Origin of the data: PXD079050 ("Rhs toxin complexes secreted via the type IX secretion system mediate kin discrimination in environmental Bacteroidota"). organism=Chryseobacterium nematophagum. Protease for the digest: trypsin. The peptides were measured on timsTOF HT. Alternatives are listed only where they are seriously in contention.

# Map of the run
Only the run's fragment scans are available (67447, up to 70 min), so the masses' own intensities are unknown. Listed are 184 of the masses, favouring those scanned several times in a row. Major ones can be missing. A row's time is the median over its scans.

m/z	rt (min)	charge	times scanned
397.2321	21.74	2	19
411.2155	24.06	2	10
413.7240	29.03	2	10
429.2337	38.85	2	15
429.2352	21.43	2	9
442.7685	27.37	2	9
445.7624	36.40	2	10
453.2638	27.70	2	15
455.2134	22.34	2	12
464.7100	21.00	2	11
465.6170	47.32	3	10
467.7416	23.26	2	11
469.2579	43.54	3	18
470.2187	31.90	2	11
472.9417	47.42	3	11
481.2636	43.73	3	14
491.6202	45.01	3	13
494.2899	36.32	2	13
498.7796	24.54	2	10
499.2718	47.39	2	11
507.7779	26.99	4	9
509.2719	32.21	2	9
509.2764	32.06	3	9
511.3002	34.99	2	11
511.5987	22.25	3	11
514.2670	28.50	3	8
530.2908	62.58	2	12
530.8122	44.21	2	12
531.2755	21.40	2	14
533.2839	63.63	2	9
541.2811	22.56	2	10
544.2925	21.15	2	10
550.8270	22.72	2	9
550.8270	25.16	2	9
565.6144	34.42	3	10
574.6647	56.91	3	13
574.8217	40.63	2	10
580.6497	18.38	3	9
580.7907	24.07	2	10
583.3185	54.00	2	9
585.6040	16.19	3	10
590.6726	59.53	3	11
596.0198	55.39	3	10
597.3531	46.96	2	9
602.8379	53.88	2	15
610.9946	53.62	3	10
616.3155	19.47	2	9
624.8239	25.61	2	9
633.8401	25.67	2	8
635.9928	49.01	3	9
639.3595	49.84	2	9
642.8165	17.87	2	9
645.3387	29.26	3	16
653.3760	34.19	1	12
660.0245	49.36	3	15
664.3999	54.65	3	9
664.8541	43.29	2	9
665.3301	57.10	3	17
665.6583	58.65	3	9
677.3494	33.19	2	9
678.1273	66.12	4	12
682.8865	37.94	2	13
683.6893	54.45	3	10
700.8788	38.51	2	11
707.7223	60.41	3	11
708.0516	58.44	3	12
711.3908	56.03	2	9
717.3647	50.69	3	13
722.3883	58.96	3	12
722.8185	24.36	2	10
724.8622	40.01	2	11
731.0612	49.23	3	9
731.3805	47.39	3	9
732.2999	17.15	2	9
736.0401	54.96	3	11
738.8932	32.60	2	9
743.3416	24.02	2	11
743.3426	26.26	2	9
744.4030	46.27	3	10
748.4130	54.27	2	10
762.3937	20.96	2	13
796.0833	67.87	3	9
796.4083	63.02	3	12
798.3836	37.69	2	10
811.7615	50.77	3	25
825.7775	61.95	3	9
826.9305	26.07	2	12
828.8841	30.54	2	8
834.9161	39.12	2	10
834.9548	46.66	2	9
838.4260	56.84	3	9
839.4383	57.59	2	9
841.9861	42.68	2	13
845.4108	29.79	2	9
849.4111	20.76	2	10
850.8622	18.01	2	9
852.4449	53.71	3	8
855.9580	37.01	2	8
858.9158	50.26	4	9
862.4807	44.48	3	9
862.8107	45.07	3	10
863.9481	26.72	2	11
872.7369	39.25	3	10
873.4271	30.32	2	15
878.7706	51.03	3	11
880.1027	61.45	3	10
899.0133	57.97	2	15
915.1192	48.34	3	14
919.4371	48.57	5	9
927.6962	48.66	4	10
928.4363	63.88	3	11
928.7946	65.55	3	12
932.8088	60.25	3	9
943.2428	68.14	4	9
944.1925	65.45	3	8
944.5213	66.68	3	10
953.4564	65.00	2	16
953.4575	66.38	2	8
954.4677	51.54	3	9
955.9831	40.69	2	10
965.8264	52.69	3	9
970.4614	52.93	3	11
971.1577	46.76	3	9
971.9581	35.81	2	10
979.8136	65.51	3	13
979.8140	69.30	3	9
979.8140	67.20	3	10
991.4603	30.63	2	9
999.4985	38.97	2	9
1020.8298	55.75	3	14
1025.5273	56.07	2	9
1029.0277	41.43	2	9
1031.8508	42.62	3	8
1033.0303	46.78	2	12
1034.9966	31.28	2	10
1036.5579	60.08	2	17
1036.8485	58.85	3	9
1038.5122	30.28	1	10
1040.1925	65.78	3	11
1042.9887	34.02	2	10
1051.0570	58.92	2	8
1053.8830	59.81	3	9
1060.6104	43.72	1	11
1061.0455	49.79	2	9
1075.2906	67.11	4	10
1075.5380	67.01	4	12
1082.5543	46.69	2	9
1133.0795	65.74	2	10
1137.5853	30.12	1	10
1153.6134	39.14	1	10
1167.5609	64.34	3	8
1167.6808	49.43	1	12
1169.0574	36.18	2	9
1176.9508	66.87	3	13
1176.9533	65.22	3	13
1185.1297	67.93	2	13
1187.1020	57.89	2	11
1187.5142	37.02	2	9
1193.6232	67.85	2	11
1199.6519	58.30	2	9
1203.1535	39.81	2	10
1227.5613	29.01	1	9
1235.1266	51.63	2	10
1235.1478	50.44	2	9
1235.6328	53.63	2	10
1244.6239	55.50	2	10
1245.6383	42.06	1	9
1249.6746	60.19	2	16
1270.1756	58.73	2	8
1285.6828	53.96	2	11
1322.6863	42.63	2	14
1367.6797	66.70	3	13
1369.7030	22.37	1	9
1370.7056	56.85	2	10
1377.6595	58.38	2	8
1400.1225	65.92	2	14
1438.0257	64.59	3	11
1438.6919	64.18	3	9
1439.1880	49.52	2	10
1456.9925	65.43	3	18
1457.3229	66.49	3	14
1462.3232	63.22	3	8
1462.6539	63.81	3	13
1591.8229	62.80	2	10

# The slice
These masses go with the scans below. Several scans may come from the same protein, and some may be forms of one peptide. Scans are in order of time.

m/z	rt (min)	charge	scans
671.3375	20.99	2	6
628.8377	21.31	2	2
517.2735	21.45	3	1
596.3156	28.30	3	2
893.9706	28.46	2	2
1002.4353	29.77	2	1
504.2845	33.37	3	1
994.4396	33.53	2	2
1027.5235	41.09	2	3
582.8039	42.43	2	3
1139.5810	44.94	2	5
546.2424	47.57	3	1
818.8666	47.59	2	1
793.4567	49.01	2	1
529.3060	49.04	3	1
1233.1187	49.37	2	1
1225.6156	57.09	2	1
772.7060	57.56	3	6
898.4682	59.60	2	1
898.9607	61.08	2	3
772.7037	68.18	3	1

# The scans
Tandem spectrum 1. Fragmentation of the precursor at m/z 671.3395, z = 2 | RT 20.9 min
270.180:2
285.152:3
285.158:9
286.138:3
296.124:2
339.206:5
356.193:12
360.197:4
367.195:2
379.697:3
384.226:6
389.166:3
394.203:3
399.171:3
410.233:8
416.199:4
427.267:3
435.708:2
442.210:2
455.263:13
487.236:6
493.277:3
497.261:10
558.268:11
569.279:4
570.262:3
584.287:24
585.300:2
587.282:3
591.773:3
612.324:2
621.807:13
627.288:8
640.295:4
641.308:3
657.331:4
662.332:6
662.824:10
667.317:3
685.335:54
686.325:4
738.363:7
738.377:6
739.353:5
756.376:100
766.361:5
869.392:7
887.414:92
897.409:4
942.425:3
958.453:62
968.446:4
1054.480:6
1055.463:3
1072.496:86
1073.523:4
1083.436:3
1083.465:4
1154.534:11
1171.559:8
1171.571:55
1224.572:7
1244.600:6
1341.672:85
Peptide call: VAVNAMATSHANR
How sure: very strong
Competing matches: -
Matched peaks:
| m/z | ion |
|---|---|
| 756.38 | y7 |
| 887.41 | y8 |
| 1072.50 | y10 |
| 1341.67 | precursor |
| 958.45 | y9 |
| 685.34 | y6 |
| 584.29 | y5 |
| 455.26 | b5 |
| 621.81 | y12++ |
| 356.19 | int. AVNA |
| 1154.53 | y11-NH3 |
| 662.82 | precursor-NH3++ |
| 497.26 | y4 |
| 285.16 | int. AVN |
| 1171.56 | y11 |
| 738.36 | y7-H2O |
| 1224.57 | y12-H2O |
| 869.39 | y8-H2O |
| 662.33 | precursor-H2O++ |
| 384.23 | b4 |
| 1054.48 | y10-H2O |
| 739.35 | y7-NH3 |
| 416.20 | int. VNAM |
| 657.33 | b7 |
| 360.20 | y3 |
| 569.28 | b6-NH3 |
| 667.32 | y6-H2O |
| 427.27 | a5 |
| 1055.46 | y10-NH3 |
| 367.20 | b4-NH3 |
| 270.18 | b3 |

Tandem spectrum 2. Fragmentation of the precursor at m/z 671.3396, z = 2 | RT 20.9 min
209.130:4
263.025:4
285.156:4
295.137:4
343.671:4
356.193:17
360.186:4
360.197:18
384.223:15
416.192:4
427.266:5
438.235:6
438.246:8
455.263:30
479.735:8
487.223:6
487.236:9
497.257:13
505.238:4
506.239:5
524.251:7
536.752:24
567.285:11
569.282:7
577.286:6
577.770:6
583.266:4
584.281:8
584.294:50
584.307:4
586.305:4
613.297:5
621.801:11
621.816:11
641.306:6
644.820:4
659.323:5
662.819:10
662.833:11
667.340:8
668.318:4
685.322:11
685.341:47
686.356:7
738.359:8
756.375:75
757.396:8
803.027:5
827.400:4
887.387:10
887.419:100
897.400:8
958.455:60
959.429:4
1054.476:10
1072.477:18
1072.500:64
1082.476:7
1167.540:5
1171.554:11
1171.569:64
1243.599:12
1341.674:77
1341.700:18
Same precursor as scan 1 and at about the same time. Recurring here: that scan's y5, y6, y7, y8, y9, y10, y11 and y12++.
Peptide call: VAVNAMATSHANR
How sure: very strong
Competing matches: -
Matched peaks:
| m/z | ion |
|---|---|
| 887.42 | y8 |
| 1341.67 | precursor |
| 756.38 | y7 |
| 1072.50 | y10 |
| 1171.57 | y11 |
| 958.46 | y9 |
| 584.29 | y5 |
| 685.34 | y6 |
| 455.26 | b5 |
| 536.75 | y10++ |
| 360.20 | y3 |
| 356.19 | int. AVNA |
| 384.22 | b4 |
| 497.26 | y4 |
| 621.80 | y12++ |
| 1054.48 | y10-H2O |
| 662.82 | precursor-NH3++ |
| 479.74 | y9++ |
| 584.28 | b12++ |
| 667.34 | y6-H2O |
| 738.36 | y7-H2O |
| 569.28 | b6-NH3 |
| 577.77 | y11-NH3++ |
| 438.24 | b5-NH3 |
| 577.29 | y11-H2O++ |
| 1167.54 | b12 |
| 613.30 | y12-NH3++ |
| 427.27 | a5 |
| 285.16 | int. AVN |
| 586.31 | b6 |
| 827.40 | b9-H2O |
| 668.32 | y6-NH3 |

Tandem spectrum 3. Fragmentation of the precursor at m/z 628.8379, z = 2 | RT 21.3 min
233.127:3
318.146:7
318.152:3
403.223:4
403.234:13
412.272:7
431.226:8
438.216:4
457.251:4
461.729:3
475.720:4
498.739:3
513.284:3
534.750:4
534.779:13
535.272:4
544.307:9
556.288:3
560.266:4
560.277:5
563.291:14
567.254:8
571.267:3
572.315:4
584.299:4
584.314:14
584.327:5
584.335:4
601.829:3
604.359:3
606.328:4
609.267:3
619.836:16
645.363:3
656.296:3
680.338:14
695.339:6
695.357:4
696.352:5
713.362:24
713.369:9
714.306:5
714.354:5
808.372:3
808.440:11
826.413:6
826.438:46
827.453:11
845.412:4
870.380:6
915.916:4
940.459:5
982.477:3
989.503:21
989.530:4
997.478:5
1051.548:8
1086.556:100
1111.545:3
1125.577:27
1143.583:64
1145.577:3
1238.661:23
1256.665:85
Peptide call: LGPYLEGDHKK
How sure: very strong
Competing matches: -
Matched peaks:
| m/z | ion |
|---|---|
| 1086.56 | y9 |
| 1256.67 | precursor |
| 1143.58 | y10 |
| 826.44 | y7 |
| 1125.58 | y10-H2O |
| 713.36 | y6 |
| 989.50 | y8 |
| 619.84 | precursor-H2O++ |
| 563.29 | y10-H2O++ |
| 584.31 | y5 |
| 403.23 | a4 |
| 534.78 | y9-H2O++ |
| 808.44 | y7-H2O |
| 544.31 | b5 |
| 431.23 | b4 |
| 318.15 | int. GPY |
| 412.27 | y3 |
| 695.34 | y6-H2O |
| 535.27 | y9-NH3++ |
| 845.41 | b8 |
| 982.48 | b9 |

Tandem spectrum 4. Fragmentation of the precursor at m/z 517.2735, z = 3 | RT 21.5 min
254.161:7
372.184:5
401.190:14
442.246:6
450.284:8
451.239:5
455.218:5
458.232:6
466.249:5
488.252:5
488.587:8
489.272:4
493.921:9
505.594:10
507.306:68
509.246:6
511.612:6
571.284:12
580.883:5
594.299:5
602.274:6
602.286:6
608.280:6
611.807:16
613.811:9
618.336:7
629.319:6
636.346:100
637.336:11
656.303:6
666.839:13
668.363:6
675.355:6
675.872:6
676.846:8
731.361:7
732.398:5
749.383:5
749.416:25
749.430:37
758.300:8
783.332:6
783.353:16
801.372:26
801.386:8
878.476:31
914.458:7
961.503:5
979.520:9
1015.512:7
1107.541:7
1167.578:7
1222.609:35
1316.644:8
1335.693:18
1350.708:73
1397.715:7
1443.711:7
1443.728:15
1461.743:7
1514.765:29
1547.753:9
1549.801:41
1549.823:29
Peptide call: AQKNETELEGFRK
How sure: very strong
Competing matches: -
Matched peaks:
| m/z | ion |
|---|---|
| 636.35 | y5 |
| 1350.71 | y11 |
| 507.31 | y4 |
| 1549.80 | precursor |
| 749.43 | y6 |
| 1222.61 | y10 |
| 878.48 | y7 |
| 801.37 | b7 |
| 783.35 | b7-H2O |
| 611.81 | y10++ |
| 401.19 | b7++ |
| 571.28 | b5 |
| 979.52 | y8 |
| 450.28 | y3 |
| 1461.74 | y12-NH3 |
| 914.46 | b8 |
| 731.36 | y12-NH3++ |
| 618.34 | y5-H2O |
| 442.25 | b4 |
| 732.40 | y6-NH3 |
| 961.50 | y8-H2O |

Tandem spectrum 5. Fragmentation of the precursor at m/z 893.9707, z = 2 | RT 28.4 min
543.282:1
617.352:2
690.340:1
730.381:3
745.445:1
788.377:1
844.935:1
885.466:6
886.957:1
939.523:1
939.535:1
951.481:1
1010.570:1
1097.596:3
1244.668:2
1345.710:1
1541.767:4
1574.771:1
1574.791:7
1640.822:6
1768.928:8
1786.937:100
Peptide call: VIDNTFSAGHKIEEVK
How sure: very strong
Competing matches: -
Matched peaks:
| m/z | ion |
|---|---|
| 1786.94 | precursor |
| 885.47 | precursor-NH3++ |
| 1640.82 | b15 |
| 1541.77 | b14 |
| 730.38 | y13++ |
| 1097.60 | y10 |
| 1244.67 | y11 |
| 617.35 | y5 |
| 1574.77 | y14 |
| 745.45 | y6 |
| 939.52 | y8 |
| 1010.57 | y9 |
| 690.34 | b6 |
| 543.28 | b5 |
| 1345.71 | y12 |

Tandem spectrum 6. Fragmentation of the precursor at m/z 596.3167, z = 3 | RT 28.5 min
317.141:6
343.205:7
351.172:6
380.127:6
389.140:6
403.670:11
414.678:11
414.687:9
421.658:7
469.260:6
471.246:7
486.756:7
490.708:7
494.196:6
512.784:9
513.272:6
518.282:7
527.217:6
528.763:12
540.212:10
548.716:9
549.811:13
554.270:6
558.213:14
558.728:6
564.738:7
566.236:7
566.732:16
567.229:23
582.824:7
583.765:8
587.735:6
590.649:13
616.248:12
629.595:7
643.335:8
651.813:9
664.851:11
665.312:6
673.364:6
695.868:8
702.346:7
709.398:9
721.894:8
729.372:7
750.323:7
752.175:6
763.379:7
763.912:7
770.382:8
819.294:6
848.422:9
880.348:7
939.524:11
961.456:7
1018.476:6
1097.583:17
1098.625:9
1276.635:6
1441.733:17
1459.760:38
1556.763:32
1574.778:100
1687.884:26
Same neutral mass as scan 5, at another charge and at about the same time. Shared peaks include scan 5's y8, y10 and y14.
Peptide call: VIDNTFSAGHKIEEVK
How sure: strong
Competing matches: -
Matched peaks:
| m/z | ion |
|---|---|
| 1574.78 | y14 |
| 1459.76 | y13 |
| 1556.76 | y14-H2O |
| 1687.88 | y15 |
| 1441.73 | y13-H2O |
| 1097.58 | y10 |
| 590.65 | precursor-NH3+++ |
| 664.85 | y12-NH3++ |
| 939.52 | y8 |
| 848.42 | b8 |
| 471.25 | int. IEEV |
| 673.36 | y12++ |

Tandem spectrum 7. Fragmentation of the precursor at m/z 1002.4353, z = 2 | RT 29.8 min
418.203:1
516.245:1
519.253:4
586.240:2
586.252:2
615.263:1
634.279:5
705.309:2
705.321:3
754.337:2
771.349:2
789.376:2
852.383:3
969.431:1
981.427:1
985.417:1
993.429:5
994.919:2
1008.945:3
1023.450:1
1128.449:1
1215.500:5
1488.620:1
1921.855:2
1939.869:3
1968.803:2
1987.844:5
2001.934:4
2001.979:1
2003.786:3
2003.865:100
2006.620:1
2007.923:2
Peptide call: QSVSNSSVSM[Oxidation]EFADTENR
How sure: very strong
Competing matches: -
Matched peaks:
| m/z | ion |
|---|---|
| 2003.87 | precursor |
| 634.28 | y5 |
| 1215.50 | y10 |
| 993.43 | precursor-H2O++ |
| 519.25 | y4 |
| 852.38 | y7 |
| 705.32 | y6 |
| 771.35 | b8-H2O |
| 789.38 | b8 |
| 586.25 | b6-NH3 |
| 418.20 | y3 |
| 981.43 | y8 |
| 1023.45 | b10 |
| 1128.45 | y9 |
| 516.25 | b5 |
| 1488.62 | y13 |

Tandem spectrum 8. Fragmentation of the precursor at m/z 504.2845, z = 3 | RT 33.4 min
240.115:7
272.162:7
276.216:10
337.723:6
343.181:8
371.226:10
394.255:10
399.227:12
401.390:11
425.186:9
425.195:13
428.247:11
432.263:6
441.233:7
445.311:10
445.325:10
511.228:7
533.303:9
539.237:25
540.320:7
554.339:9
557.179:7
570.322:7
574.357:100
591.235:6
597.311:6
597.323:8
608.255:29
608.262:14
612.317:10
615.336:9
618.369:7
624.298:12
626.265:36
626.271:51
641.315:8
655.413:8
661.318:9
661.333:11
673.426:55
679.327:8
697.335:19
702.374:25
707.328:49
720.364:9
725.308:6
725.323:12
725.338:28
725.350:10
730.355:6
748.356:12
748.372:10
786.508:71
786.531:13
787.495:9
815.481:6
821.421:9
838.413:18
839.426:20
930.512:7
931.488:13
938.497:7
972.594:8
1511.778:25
Peptide call: THWNSVLVEGLKK
How sure: very strong
Competing matches: -
Matched peaks:
| m/z | ion |
|---|---|
| 574.36 | y5 |
| 786.51 | y7 |
| 673.43 | y6 |
| 626.27 | b5 |
| 707.33 | b6-H2O |
| 608.26 | b5-H2O |
| 725.34 | b6 |
| 539.24 | b4 |
| 838.41 | b7 |
| 425.20 | b3 |
| 399.23 | int. LVEG |
| 445.31 | y4 |
| 655.41 | y6-H2O |

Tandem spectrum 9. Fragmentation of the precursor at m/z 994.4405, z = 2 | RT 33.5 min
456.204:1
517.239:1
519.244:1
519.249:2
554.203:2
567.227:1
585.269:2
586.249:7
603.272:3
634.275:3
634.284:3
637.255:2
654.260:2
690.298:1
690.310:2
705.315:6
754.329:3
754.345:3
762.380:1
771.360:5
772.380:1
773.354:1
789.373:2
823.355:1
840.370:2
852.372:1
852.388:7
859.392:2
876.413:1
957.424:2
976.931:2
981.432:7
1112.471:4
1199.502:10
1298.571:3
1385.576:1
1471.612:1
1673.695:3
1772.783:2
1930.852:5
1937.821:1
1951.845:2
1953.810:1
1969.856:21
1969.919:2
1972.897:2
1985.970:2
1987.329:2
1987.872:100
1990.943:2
Compared with scan 7, the neutral mass is about 15.99 Da lighter. Shared peaks include that scan's b8, y4, y5, y6, y7 and y8. Shifted by that mass: scan 7's y9 to 1112.47, y10 to 1199.50.
Peptide call: QSVSNSSVSMEFADTENR
How sure: very strong
Competing matches: -
Matched peaks:
| m/z | ion |
|---|---|
| 1987.87 | precursor |
| 1199.50 | y10 |
| 852.39 | y7 |
| 981.43 | y8 |
| 586.25 | b6-NH3 |
| 705.32 | y6 |
| 771.36 | b8-H2O |
| 1112.47 | y9 |
| 634.28 | y5 |
| 1298.57 | y11 |
| 1673.70 | y15 |
| 603.27 | b6 |
| 789.37 | b8 |
| 519.25 | y4 |
| 585.27 | b6-H2O |
| 859.39 | b9-NH3 |
| 1772.78 | y16 |
| 690.31 | b7 |
| 876.41 | b9 |
| 1385.58 | y12 |

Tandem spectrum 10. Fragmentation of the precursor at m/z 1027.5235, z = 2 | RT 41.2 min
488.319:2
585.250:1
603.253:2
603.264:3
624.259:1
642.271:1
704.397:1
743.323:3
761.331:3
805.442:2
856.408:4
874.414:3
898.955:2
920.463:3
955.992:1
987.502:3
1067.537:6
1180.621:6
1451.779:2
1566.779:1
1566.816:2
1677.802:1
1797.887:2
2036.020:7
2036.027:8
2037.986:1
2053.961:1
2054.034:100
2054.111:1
Peptide call: SGITEN[Deamidated]GTIIFDTTDNKVK
How sure: very strong
Competing matches: -
Matched peaks:
| m/z | ion |
|---|---|
| 2054.03 | precursor |
| 1067.54 | y9 |
| 1180.62 | y10 |
| 856.41 | b9-H2O |
| 743.32 | b8-H2O |
| 987.50 | b10 |
| 603.26 | b6 |
| 920.46 | y8 |
| 874.41 | b9 |
| 761.33 | b8 |
| 805.44 | y7 |
| 1566.82 | y14 |
| 1451.78 | y13 |
| 488.32 | y4 |
| 898.96 | y16++ |
| 642.27 | b7-H2O |
| 704.40 | y6 |
| 585.25 | b6-H2O |

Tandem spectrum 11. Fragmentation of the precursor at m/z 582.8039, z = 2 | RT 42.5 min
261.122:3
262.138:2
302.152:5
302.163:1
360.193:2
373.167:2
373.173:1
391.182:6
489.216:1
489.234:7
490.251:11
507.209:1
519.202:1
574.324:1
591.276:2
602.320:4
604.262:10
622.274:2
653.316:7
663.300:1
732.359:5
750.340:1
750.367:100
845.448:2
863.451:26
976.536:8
Peptide call: GMILPYVEDK
How sure: very strong
Competing matches: -
Matched peaks:
| m/z | ion |
|---|---|
| 750.37 | y6 |
| 863.45 | y7 |
| 490.25 | y4 |
| 604.26 | int. PYVED |
| 976.54 | y8 |
| 653.32 | y5 |
| 489.23 | int. PYVE |
| 391.18 | y3 |
| 302.15 | b3 |
| 732.36 | y6-H2O |
| 261.12 | int. PY |
| 845.45 | y7-H2O |
| 262.14 | y2 |
| 360.19 | int. PYV |
| 507.21 | int. YVED |
| 373.17 | y3-H2O |

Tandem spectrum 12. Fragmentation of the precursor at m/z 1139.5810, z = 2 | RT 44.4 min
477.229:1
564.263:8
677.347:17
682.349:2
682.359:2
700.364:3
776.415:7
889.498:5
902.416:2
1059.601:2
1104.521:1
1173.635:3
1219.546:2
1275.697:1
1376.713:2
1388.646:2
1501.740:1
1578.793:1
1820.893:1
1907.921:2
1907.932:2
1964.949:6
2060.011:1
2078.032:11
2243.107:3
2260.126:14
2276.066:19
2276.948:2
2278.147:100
Peptide call: TVIGSNGASDTTNGILVLSDTNK isolated at M+1
How sure: moderate
Competing matches: TVIGSNGASDTTNGILVLSDTDK (very weak)
More than one sequence is compatible with the scan.
Matched peaks, assuming the first:
| m/z | ion |
|---|---|
| 677.35 | y6 |
| 564.26 | y5 |
| 776.42 | y7 |
| 889.50 | y8 |
| 700.36 | b8 |
| 1173.64 | y11 |
| 682.35 | b8-H2O |
| 1388.65 | b15 |
| 1059.60 | y10 |
| 902.42 | b10 |
| 477.23 | y4 |
| 1104.52 | b12 |
| 1501.74 | b16 |
| 2060.01 | y21-NH3 |

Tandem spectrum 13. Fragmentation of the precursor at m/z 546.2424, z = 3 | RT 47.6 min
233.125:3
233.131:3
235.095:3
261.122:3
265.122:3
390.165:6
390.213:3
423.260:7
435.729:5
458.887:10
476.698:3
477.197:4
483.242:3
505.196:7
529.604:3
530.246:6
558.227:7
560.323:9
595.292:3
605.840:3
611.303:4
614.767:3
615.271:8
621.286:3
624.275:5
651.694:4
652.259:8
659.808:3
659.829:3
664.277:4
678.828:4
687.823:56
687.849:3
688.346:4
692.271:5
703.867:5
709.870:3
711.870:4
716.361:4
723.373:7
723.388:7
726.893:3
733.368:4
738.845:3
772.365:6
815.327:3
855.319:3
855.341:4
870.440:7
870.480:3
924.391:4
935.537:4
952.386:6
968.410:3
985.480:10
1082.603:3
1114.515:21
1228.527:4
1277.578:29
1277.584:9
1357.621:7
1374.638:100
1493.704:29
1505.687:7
Peptide call: MMPYEDFYHYLK
How sure: very strong
Competing matches: -
Matched peaks:
| m/z | ion |
|---|---|
| 1374.64 | y10 |
| 687.82 | y10++ |
| 1114.52 | y8 |
| 985.48 | y7 |
| 458.89 | y10+++ |
| 1277.58 | y9 |
| 560.32 | y4 |
| 652.26 | b5 |
| 870.44 | y6 |
| 505.20 | b4-H2O |
| 723.39 | y5 |
| 423.26 | y3 |
| 1357.62 | y10-NH3 |
| 1505.69 | y11 |
| 390.17 | int. PYE |
| 435.73 | y6++ |
| 678.83 | y10-H2O++ |
| 235.10 | a2 |
| 233.13 | int. PY-CO |
| 815.33 | int. PYEDFY |
| 261.12 | int. PY |

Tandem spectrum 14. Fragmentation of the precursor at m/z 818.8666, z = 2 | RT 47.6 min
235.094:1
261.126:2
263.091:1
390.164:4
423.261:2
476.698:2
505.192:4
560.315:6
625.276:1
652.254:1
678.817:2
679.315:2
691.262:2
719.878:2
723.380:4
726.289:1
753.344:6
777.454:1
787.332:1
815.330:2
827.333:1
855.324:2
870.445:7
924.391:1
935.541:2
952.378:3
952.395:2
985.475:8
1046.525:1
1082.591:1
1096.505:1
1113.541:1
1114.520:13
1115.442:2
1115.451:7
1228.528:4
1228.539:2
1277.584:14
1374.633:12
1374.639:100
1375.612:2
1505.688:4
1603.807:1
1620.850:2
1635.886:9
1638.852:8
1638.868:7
Same neutral mass as scan 13, in a different charge state and at about the same time. Recurring here: that scan's y4, y5, y6, y7, y8, y9, y10 and y11.
Peptide call: MMPYEDFYHYLK
How sure: very strong
Competing matches: -
Matched peaks:
| m/z | ion |
|---|---|
| 1374.64 | y10 |
| 1277.58 | y9 |
| 1114.52 | y8 |
| 985.48 | y7 |
| 870.45 | y6 |
| 560.32 | y4 |
| 753.34 | y11++ |
| 723.38 | y5 |
| 1505.69 | y11 |
| 390.16 | int. PYE |
| 505.19 | b4-H2O |
| 679.32 | y10-NH3++ |
| 423.26 | y3 |
| 261.13 | int. PY |
| 815.33 | int. PYEDFY |
| 678.82 | y10-H2O++ |
| 235.09 | a2 |
| 1096.51 | y8-H2O |
| 652.25 | b5 |
| 263.09 | b2 |

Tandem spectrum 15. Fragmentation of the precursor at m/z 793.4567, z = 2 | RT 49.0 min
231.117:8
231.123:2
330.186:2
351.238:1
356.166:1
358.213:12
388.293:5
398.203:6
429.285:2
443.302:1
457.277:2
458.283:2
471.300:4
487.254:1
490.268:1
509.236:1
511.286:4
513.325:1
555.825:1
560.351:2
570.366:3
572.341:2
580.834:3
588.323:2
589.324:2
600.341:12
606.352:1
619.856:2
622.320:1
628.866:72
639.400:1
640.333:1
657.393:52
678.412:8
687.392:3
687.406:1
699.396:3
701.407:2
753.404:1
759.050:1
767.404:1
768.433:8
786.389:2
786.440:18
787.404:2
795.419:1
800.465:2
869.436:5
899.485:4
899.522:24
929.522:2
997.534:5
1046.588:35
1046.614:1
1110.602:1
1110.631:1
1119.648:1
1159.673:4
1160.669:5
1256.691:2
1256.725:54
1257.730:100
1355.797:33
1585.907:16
Peptide call: VMVPLFIEPGDKIK
How sure: very strong
Competing matches: -
Matched peaks:
| m/z | ion |
|---|---|
| 628.87 | y11++ |
| 1256.73 | y11 |
| 657.39 | y6 |
| 1046.59 | y9 |
| 1355.80 | y12 |
| 899.52 | y8 |
| 786.44 | y7 |
| 1585.91 | precursor |
| 358.21 | int. PLF |
| 600.34 | int. PLFIE |
| 678.41 | y12++ |
| 768.43 | y7-H2O |
| 231.12 | b2 |
| 398.20 | int. PGDK |
| 1160.67 | y10 13C |
| 388.29 | y3 |
| 471.30 | int. PLFI |
| 511.29 | int. PGDKI |
| 1159.67 | y10 |
| 687.39 | b6 |
| 619.86 | y11-H2O++ |
| 330.19 | b3 |
| 800.47 | b7 |
| 560.35 | y5 |
| 929.52 | b8 |
| 487.25 | int. FIEP |

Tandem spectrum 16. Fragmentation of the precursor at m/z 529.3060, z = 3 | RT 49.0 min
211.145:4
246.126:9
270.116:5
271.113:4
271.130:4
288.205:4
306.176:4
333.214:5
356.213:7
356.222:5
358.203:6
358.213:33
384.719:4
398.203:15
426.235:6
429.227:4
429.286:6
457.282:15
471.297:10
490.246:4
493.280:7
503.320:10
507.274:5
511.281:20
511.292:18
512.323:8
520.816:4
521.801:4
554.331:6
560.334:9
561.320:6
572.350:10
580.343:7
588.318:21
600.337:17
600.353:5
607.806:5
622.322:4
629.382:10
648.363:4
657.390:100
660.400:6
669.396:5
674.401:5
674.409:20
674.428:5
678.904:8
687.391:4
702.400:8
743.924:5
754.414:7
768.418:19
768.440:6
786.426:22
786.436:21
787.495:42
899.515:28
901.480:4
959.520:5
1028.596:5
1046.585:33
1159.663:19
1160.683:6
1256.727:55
The same neutral mass as scan 15, in a different charge state and at about the same time. Recurring here: scan 15's b6, y6, y7, y8, y9, y10 and y11.
Peptide call: VMVPLFIEPGDKIK
How sure: very strong
Competing matches: -
Matched peaks:
| m/z | ion |
|---|---|
| 657.39 | y6 |
| 1256.73 | y11 |
| 358.21 | int. PLF |
| 1046.59 | y9 |
| 899.52 | y8 |
| 786.44 | y7 |
| 768.42 | y7-H2O |
| 1159.66 | y10 |
| 600.34 | int. PLFIE |
| 457.28 | int. VPLF |
| 398.20 | int. PGDK |
| 471.30 | int. PLFI |
| 503.32 | y4 |
| 560.33 | y5 |
| 580.34 | y10++ |
| 1028.60 | y9-H2O |
| 669.40 | y12-H2O++ |
| 743.92 | y13++ |
| 211.15 | int. PL |
| 687.39 | b6 |
| 384.72 | y7-H2O++ |

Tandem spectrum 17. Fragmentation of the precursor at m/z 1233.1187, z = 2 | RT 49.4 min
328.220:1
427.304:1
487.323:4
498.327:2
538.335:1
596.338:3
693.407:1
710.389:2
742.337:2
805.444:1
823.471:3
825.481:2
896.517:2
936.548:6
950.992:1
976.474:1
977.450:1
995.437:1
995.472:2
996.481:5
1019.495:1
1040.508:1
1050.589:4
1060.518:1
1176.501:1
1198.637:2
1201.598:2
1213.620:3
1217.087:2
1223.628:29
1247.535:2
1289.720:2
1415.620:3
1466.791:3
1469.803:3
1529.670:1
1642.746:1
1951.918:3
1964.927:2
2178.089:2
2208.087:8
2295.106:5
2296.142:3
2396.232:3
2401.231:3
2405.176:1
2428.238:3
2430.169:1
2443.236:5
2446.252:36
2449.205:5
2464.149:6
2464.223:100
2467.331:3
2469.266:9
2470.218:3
Peptide call: VASPQLNIINPAAGMM[Oxidation]VYDTTSR
How sure: weak
Competing matches: VASPQLNIINPAAGM[Oxidation]MVYDTTSR (weak)
Positional isomers that this scan does not fully resolve.
Matched peaks, assuming the first:
| m/z | ion |
|---|---|
| 2208.09 | y20 |
| 936.55 | b9 |
| 2295.11 | y21 |
| 1050.59 | b10 |
| 1415.62 | y13 |
| 823.47 | b8 |
| 596.34 | b6 |
| 1247.54 | y11 |
| 710.39 | b7 |
| 742.34 | y6 |
| 1289.72 | b13 |
| 1529.67 | y14 |
| 1176.50 | y10 |
| 1642.75 | y15 |

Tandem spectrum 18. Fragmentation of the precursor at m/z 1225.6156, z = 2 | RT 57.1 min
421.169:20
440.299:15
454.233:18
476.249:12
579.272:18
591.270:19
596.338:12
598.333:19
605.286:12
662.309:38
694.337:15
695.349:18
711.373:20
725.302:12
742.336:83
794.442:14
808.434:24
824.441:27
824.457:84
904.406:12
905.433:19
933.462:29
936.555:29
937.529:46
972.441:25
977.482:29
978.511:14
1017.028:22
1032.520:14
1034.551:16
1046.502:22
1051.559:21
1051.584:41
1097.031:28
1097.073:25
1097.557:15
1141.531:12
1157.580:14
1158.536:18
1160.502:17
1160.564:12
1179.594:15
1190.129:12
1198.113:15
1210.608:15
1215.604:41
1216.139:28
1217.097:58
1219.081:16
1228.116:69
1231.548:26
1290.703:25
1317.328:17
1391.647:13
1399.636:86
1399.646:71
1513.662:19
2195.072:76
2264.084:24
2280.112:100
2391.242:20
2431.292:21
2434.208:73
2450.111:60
Peptide call: VASPQLN[Deamidated]IINPAAGMMVYDTTSR
How sure: strong
Competing matches: VASPQ[Deamidated]LNIINPAAGMMVYDTTSR (very weak)
Positional isomers that this scan does not fully resolve.
Matched peaks, assuming the first:
| m/z | ion |
|---|---|
| 2280.11 | y21 |
| 1399.64 | y13 |
| 824.46 | b8 |
| 742.34 | y6 |
| 1217.10 | precursor-NH3++ |
| 937.53 | b9 |
| 1051.58 | b10 |
| 1097.03 | y20++ |
| 1231.55 | y11 |
| 972.44 | y8 |
| 1290.70 | b13 |
| 711.37 | b7 |
| 1513.66 | y14 |
| 579.27 | y5 |
| 1160.50 | y10 |
| 1034.55 | b10-NH3 |
| 694.34 | b7-NH3 |
| 596.34 | b6 |
| 725.30 | y6-NH3 |

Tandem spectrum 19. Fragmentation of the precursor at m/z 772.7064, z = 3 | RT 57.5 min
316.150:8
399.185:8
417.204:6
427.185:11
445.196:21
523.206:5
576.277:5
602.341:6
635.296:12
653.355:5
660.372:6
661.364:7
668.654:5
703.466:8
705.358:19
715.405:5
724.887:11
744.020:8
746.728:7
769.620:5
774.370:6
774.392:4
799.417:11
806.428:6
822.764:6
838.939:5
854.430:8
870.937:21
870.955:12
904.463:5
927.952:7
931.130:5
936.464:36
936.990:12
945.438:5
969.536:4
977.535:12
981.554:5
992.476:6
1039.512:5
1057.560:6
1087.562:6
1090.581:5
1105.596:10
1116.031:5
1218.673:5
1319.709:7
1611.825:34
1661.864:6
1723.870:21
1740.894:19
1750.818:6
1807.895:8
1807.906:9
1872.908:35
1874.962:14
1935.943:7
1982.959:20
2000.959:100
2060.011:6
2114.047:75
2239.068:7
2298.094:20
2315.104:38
Peptide call: SDLEMQYETLQEELM[Oxidation]ALKK isolated at M+1
How sure: strong
Competing matches: -
Matched peaks:
| m/z | ion |
|---|---|
| 2315.10 | precursor |
| 1611.83 | y13 |
| 445.20 | b4 |
| 1982.96 | y16-NH3 |
| 977.54 | y8 |
| 427.19 | b4-H2O |
| 724.89 | y12++ |
| 1105.60 | y9 |
| 316.15 | b3 |
| 1319.71 | y11 |
| 806.43 | y13++ |
| 660.37 | y11++ |
| 1087.56 | y9-H2O |
| 1218.67 | y10 |

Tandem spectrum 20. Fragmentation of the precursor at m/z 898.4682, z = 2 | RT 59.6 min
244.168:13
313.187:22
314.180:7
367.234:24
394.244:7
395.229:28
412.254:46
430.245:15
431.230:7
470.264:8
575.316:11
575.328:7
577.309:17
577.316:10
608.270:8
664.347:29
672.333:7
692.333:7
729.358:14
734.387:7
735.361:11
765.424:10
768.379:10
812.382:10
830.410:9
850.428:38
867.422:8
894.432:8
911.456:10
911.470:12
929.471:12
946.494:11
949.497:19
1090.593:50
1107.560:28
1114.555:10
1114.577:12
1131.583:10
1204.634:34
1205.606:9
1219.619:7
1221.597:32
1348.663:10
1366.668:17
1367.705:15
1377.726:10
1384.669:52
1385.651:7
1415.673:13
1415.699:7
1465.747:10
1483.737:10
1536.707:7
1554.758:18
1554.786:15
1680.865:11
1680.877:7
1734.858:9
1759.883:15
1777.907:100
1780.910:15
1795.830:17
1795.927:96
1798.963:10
Peptide call: QLAVYNGTVWSFWKP
How sure: very strong
Competing matches: -
Matched peaks:
| m/z | ion |
|---|---|
| 1795.93 | precursor |
| 1384.67 | y11 |
| 412.25 | b4 |
| 850.43 | y6 |
| 1221.60 | y10 |
| 664.35 | y5 |
| 395.23 | b4-NH3 |
| 1107.56 | y9 |
| 313.19 | b3 |
| 949.50 | y7 |
| 1366.67 | b12 |
| 430.25 | y3 |
| 1554.79 | y13 |
| 729.36 | b7-NH3 |
| 244.17 | y2 |
| 1114.58 | b10-H2O |
| 929.47 | b9-NH3 |
| 575.32 | b5 |
| 1680.87 | b14 |
| 946.49 | b9 |
| 577.32 | y4 |
| 1348.66 | b12-H2O |
| 1465.75 | y12-H2O |
| 1483.74 | y12 |
| 830.41 | b8-NH3 |
| 672.33 | b6-NH3 |
| 1219.62 | b11 |
| 394.24 | b4-H2O |
Likely also present: TMVVYNPDITNYIVR (2+, m/z 899.47): b4 431.23, y6 765.42, y9 1090.59, y10 1204.63, y11 1367.71

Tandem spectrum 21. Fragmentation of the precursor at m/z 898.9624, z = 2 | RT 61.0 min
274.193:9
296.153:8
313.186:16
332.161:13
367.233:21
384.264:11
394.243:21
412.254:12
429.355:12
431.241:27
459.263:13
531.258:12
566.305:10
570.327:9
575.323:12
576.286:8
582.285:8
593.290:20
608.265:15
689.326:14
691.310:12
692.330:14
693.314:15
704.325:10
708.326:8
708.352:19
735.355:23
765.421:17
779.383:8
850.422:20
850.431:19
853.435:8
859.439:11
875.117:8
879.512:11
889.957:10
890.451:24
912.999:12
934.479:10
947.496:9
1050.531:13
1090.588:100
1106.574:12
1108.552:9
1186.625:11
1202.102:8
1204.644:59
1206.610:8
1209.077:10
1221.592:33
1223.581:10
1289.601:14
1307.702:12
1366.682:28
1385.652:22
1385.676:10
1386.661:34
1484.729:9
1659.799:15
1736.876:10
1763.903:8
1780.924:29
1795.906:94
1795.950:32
Peptide call: QLAVYN[Deamidated]GTVWSFWKP
How sure: very weak
Competing matches: -
Matched peaks:
| m/z | ion |
|---|---|
| 1386.66 | y11 13C |
| 890.45 | precursor-NH3++ |
| 1385.65 | y11 |
| 394.24 | b4-H2O |
| 850.42 | y6 |
| 313.19 | b3 |
| 1050.53 | y8 |
| 412.25 | b4 |
| 575.32 | b5 |
| 889.96 | precursor-H2O++ |
| 947.50 | b9 |
| 1484.73 | y12 |

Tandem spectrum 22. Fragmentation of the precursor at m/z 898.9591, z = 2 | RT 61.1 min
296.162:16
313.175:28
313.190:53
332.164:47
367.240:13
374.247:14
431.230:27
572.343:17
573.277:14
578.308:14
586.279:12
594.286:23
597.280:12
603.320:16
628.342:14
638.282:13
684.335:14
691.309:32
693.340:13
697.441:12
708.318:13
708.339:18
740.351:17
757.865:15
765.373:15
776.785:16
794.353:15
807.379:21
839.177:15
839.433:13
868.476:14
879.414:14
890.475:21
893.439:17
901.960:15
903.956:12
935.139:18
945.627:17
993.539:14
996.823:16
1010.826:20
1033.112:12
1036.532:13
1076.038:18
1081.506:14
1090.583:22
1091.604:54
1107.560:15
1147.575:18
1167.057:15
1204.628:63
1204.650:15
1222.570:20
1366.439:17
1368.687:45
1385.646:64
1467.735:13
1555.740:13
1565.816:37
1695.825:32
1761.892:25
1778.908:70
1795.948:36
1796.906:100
Peptide call: QLAVYN[Deamidated]GTVWSFWKP
How sure: weak
Competing matches: -
Matched peaks:
| m/z | ion |
|---|---|
| 1796.91 | precursor |
| 1385.65 | y11 |
| 313.19 | b3 |
| 1222.57 | y10 |
| 296.16 | b3-NH3 |
| 1107.56 | y9 |
| 684.34 | y11-H2O++ |
| 693.34 | y11++ |
| 1555.74 | y13 |

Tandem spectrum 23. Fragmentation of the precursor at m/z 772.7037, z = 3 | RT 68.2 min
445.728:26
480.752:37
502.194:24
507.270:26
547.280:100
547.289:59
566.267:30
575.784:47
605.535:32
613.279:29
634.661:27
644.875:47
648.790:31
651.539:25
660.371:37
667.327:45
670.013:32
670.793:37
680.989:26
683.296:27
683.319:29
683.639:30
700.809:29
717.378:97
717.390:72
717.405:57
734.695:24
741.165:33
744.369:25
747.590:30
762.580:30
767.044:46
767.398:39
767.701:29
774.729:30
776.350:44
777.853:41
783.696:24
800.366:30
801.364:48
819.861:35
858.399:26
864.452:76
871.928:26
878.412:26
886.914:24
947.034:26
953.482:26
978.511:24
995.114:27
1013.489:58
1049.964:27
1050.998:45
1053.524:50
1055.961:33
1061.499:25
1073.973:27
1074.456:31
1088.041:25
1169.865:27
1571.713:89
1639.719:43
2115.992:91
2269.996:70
Peptide call: SLSINYHGFFDGNFGIAEATR
How sure: strong
Competing matches: -
Matched peaks:
| m/z | ion |
|---|---|
| 547.28 | y5 |
| 2115.99 | y19 |
| 864.45 | y8 |
| 717.39 | y7 |
| 575.78 | y11++ |
| 767.04 | precursor-NH3+++ |
| 1639.72 | b15-NH3 |
| 480.75 | y9-H2O++ |
| 660.37 | y6 |
| 819.86 | b15-H2O++ |
| 800.37 | b14++ |
| 1049.96 | y19-NH3++ |
| 978.51 | y9 |

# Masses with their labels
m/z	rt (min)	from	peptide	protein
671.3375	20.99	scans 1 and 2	VAVNAMATSHANR	Aminopeptidase P family protein (A0A3M7LA11)
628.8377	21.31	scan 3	LGPYLEGDHKK	Aminopeptidase P family protein (A0A3M7LA11)
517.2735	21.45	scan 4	AQKNETELEGFRK	Aminopeptidase P family protein (A0A3M7LA11)
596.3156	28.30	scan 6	VIDNTFSAGHKIEEVK	efp
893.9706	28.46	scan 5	VIDNTFSAGHKIEEVK	efp
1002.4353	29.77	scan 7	QSVSNSSVSM[Oxidation]EFADTENR	Uncharacterized protein (A0A3M7L8H2)
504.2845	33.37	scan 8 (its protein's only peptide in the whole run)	THWNSVLVEGLKK	MmcQ/YjbR family DNA-binding protein (A0A3M7L9Q9) (rests on one peptide)
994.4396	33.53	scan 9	QSVSNSSVSMEFADTENR	Uncharacterized protein (A0A3M7L8H2)
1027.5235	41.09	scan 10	SGITEN[Deamidated]GTIIFDTTDNKVK	Uncharacterized protein (A0A3M7L8H2)
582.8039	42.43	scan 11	GMILPYVEDK	Uncharacterized protein (A0A3M7L8H2)
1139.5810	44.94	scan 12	TVIGSNGASDTTNGILVLSDTNK isolated at M+1 (uncertain)	Uncharacterized protein (A0A3M7L8H2), if the peptide is right
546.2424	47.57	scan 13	MMPYEDFYHYLK	Aminopeptidase P family protein (A0A3M7LA11)
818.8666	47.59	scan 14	MMPYEDFYHYLK	Aminopeptidase P family protein (A0A3M7LA11)
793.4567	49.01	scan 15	VMVPLFIEPGDKIK	efp
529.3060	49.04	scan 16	VMVPLFIEPGDKIK	efp
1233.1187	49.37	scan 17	VASPQLNIINPAAGMM[Oxidation]VYDTTSR (site uncertain)	Uncharacterized protein (A0A3M7L8H2)
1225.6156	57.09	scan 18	VASPQLN[Deamidated]IINPAAGMMVYDTTSR (site uncertain)	Uncharacterized protein (A0A3M7L8H2)
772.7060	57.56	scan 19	SDLEMQYETLQEELM[Oxidation]ALKK isolated at M+1	KRT9 of Homo sapiens (or a close relative), a contaminant
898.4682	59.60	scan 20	QLAVYNGTVWSFWKP	Uncharacterized protein (A0A3M7L8H2)
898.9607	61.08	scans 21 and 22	QLAVYN[Deamidated]GTVWSFWKP (only a guess)	Uncharacterized protein (A0A3M7L8H2), if the peptide is right
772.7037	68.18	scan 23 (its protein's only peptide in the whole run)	SLSINYHGFFDGNFGIAEATR	Glycosyltransferase family 1 protein (A0A3M7L611) (rests on one peptide)

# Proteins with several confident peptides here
- Scans 1, 2, 3, 4, 13 and 14: 4 peptides of Aminopeptidase P family protein (D1632_08100, A0A3M7LA11). These scans cover residues 110-122, 248-259, 298-310 and 570-580 of its 589 residues.
- Scans 5, 6, 15 and 16: 2 peptides of Elongation factor P (efp, A0A3M7TFM6). These scans cover residues 49-64 and 161-174 of its 188 residues.
- Scans 7, 9, 10, 11, 17, 18 and 20: 5 peptides of Uncharacterized protein (D1632_15935, A0A3M7L8H2). These scans cover residues 27-73 and 136-173 of its 173 residues. Scans 12, 21 and 22 may belong here too.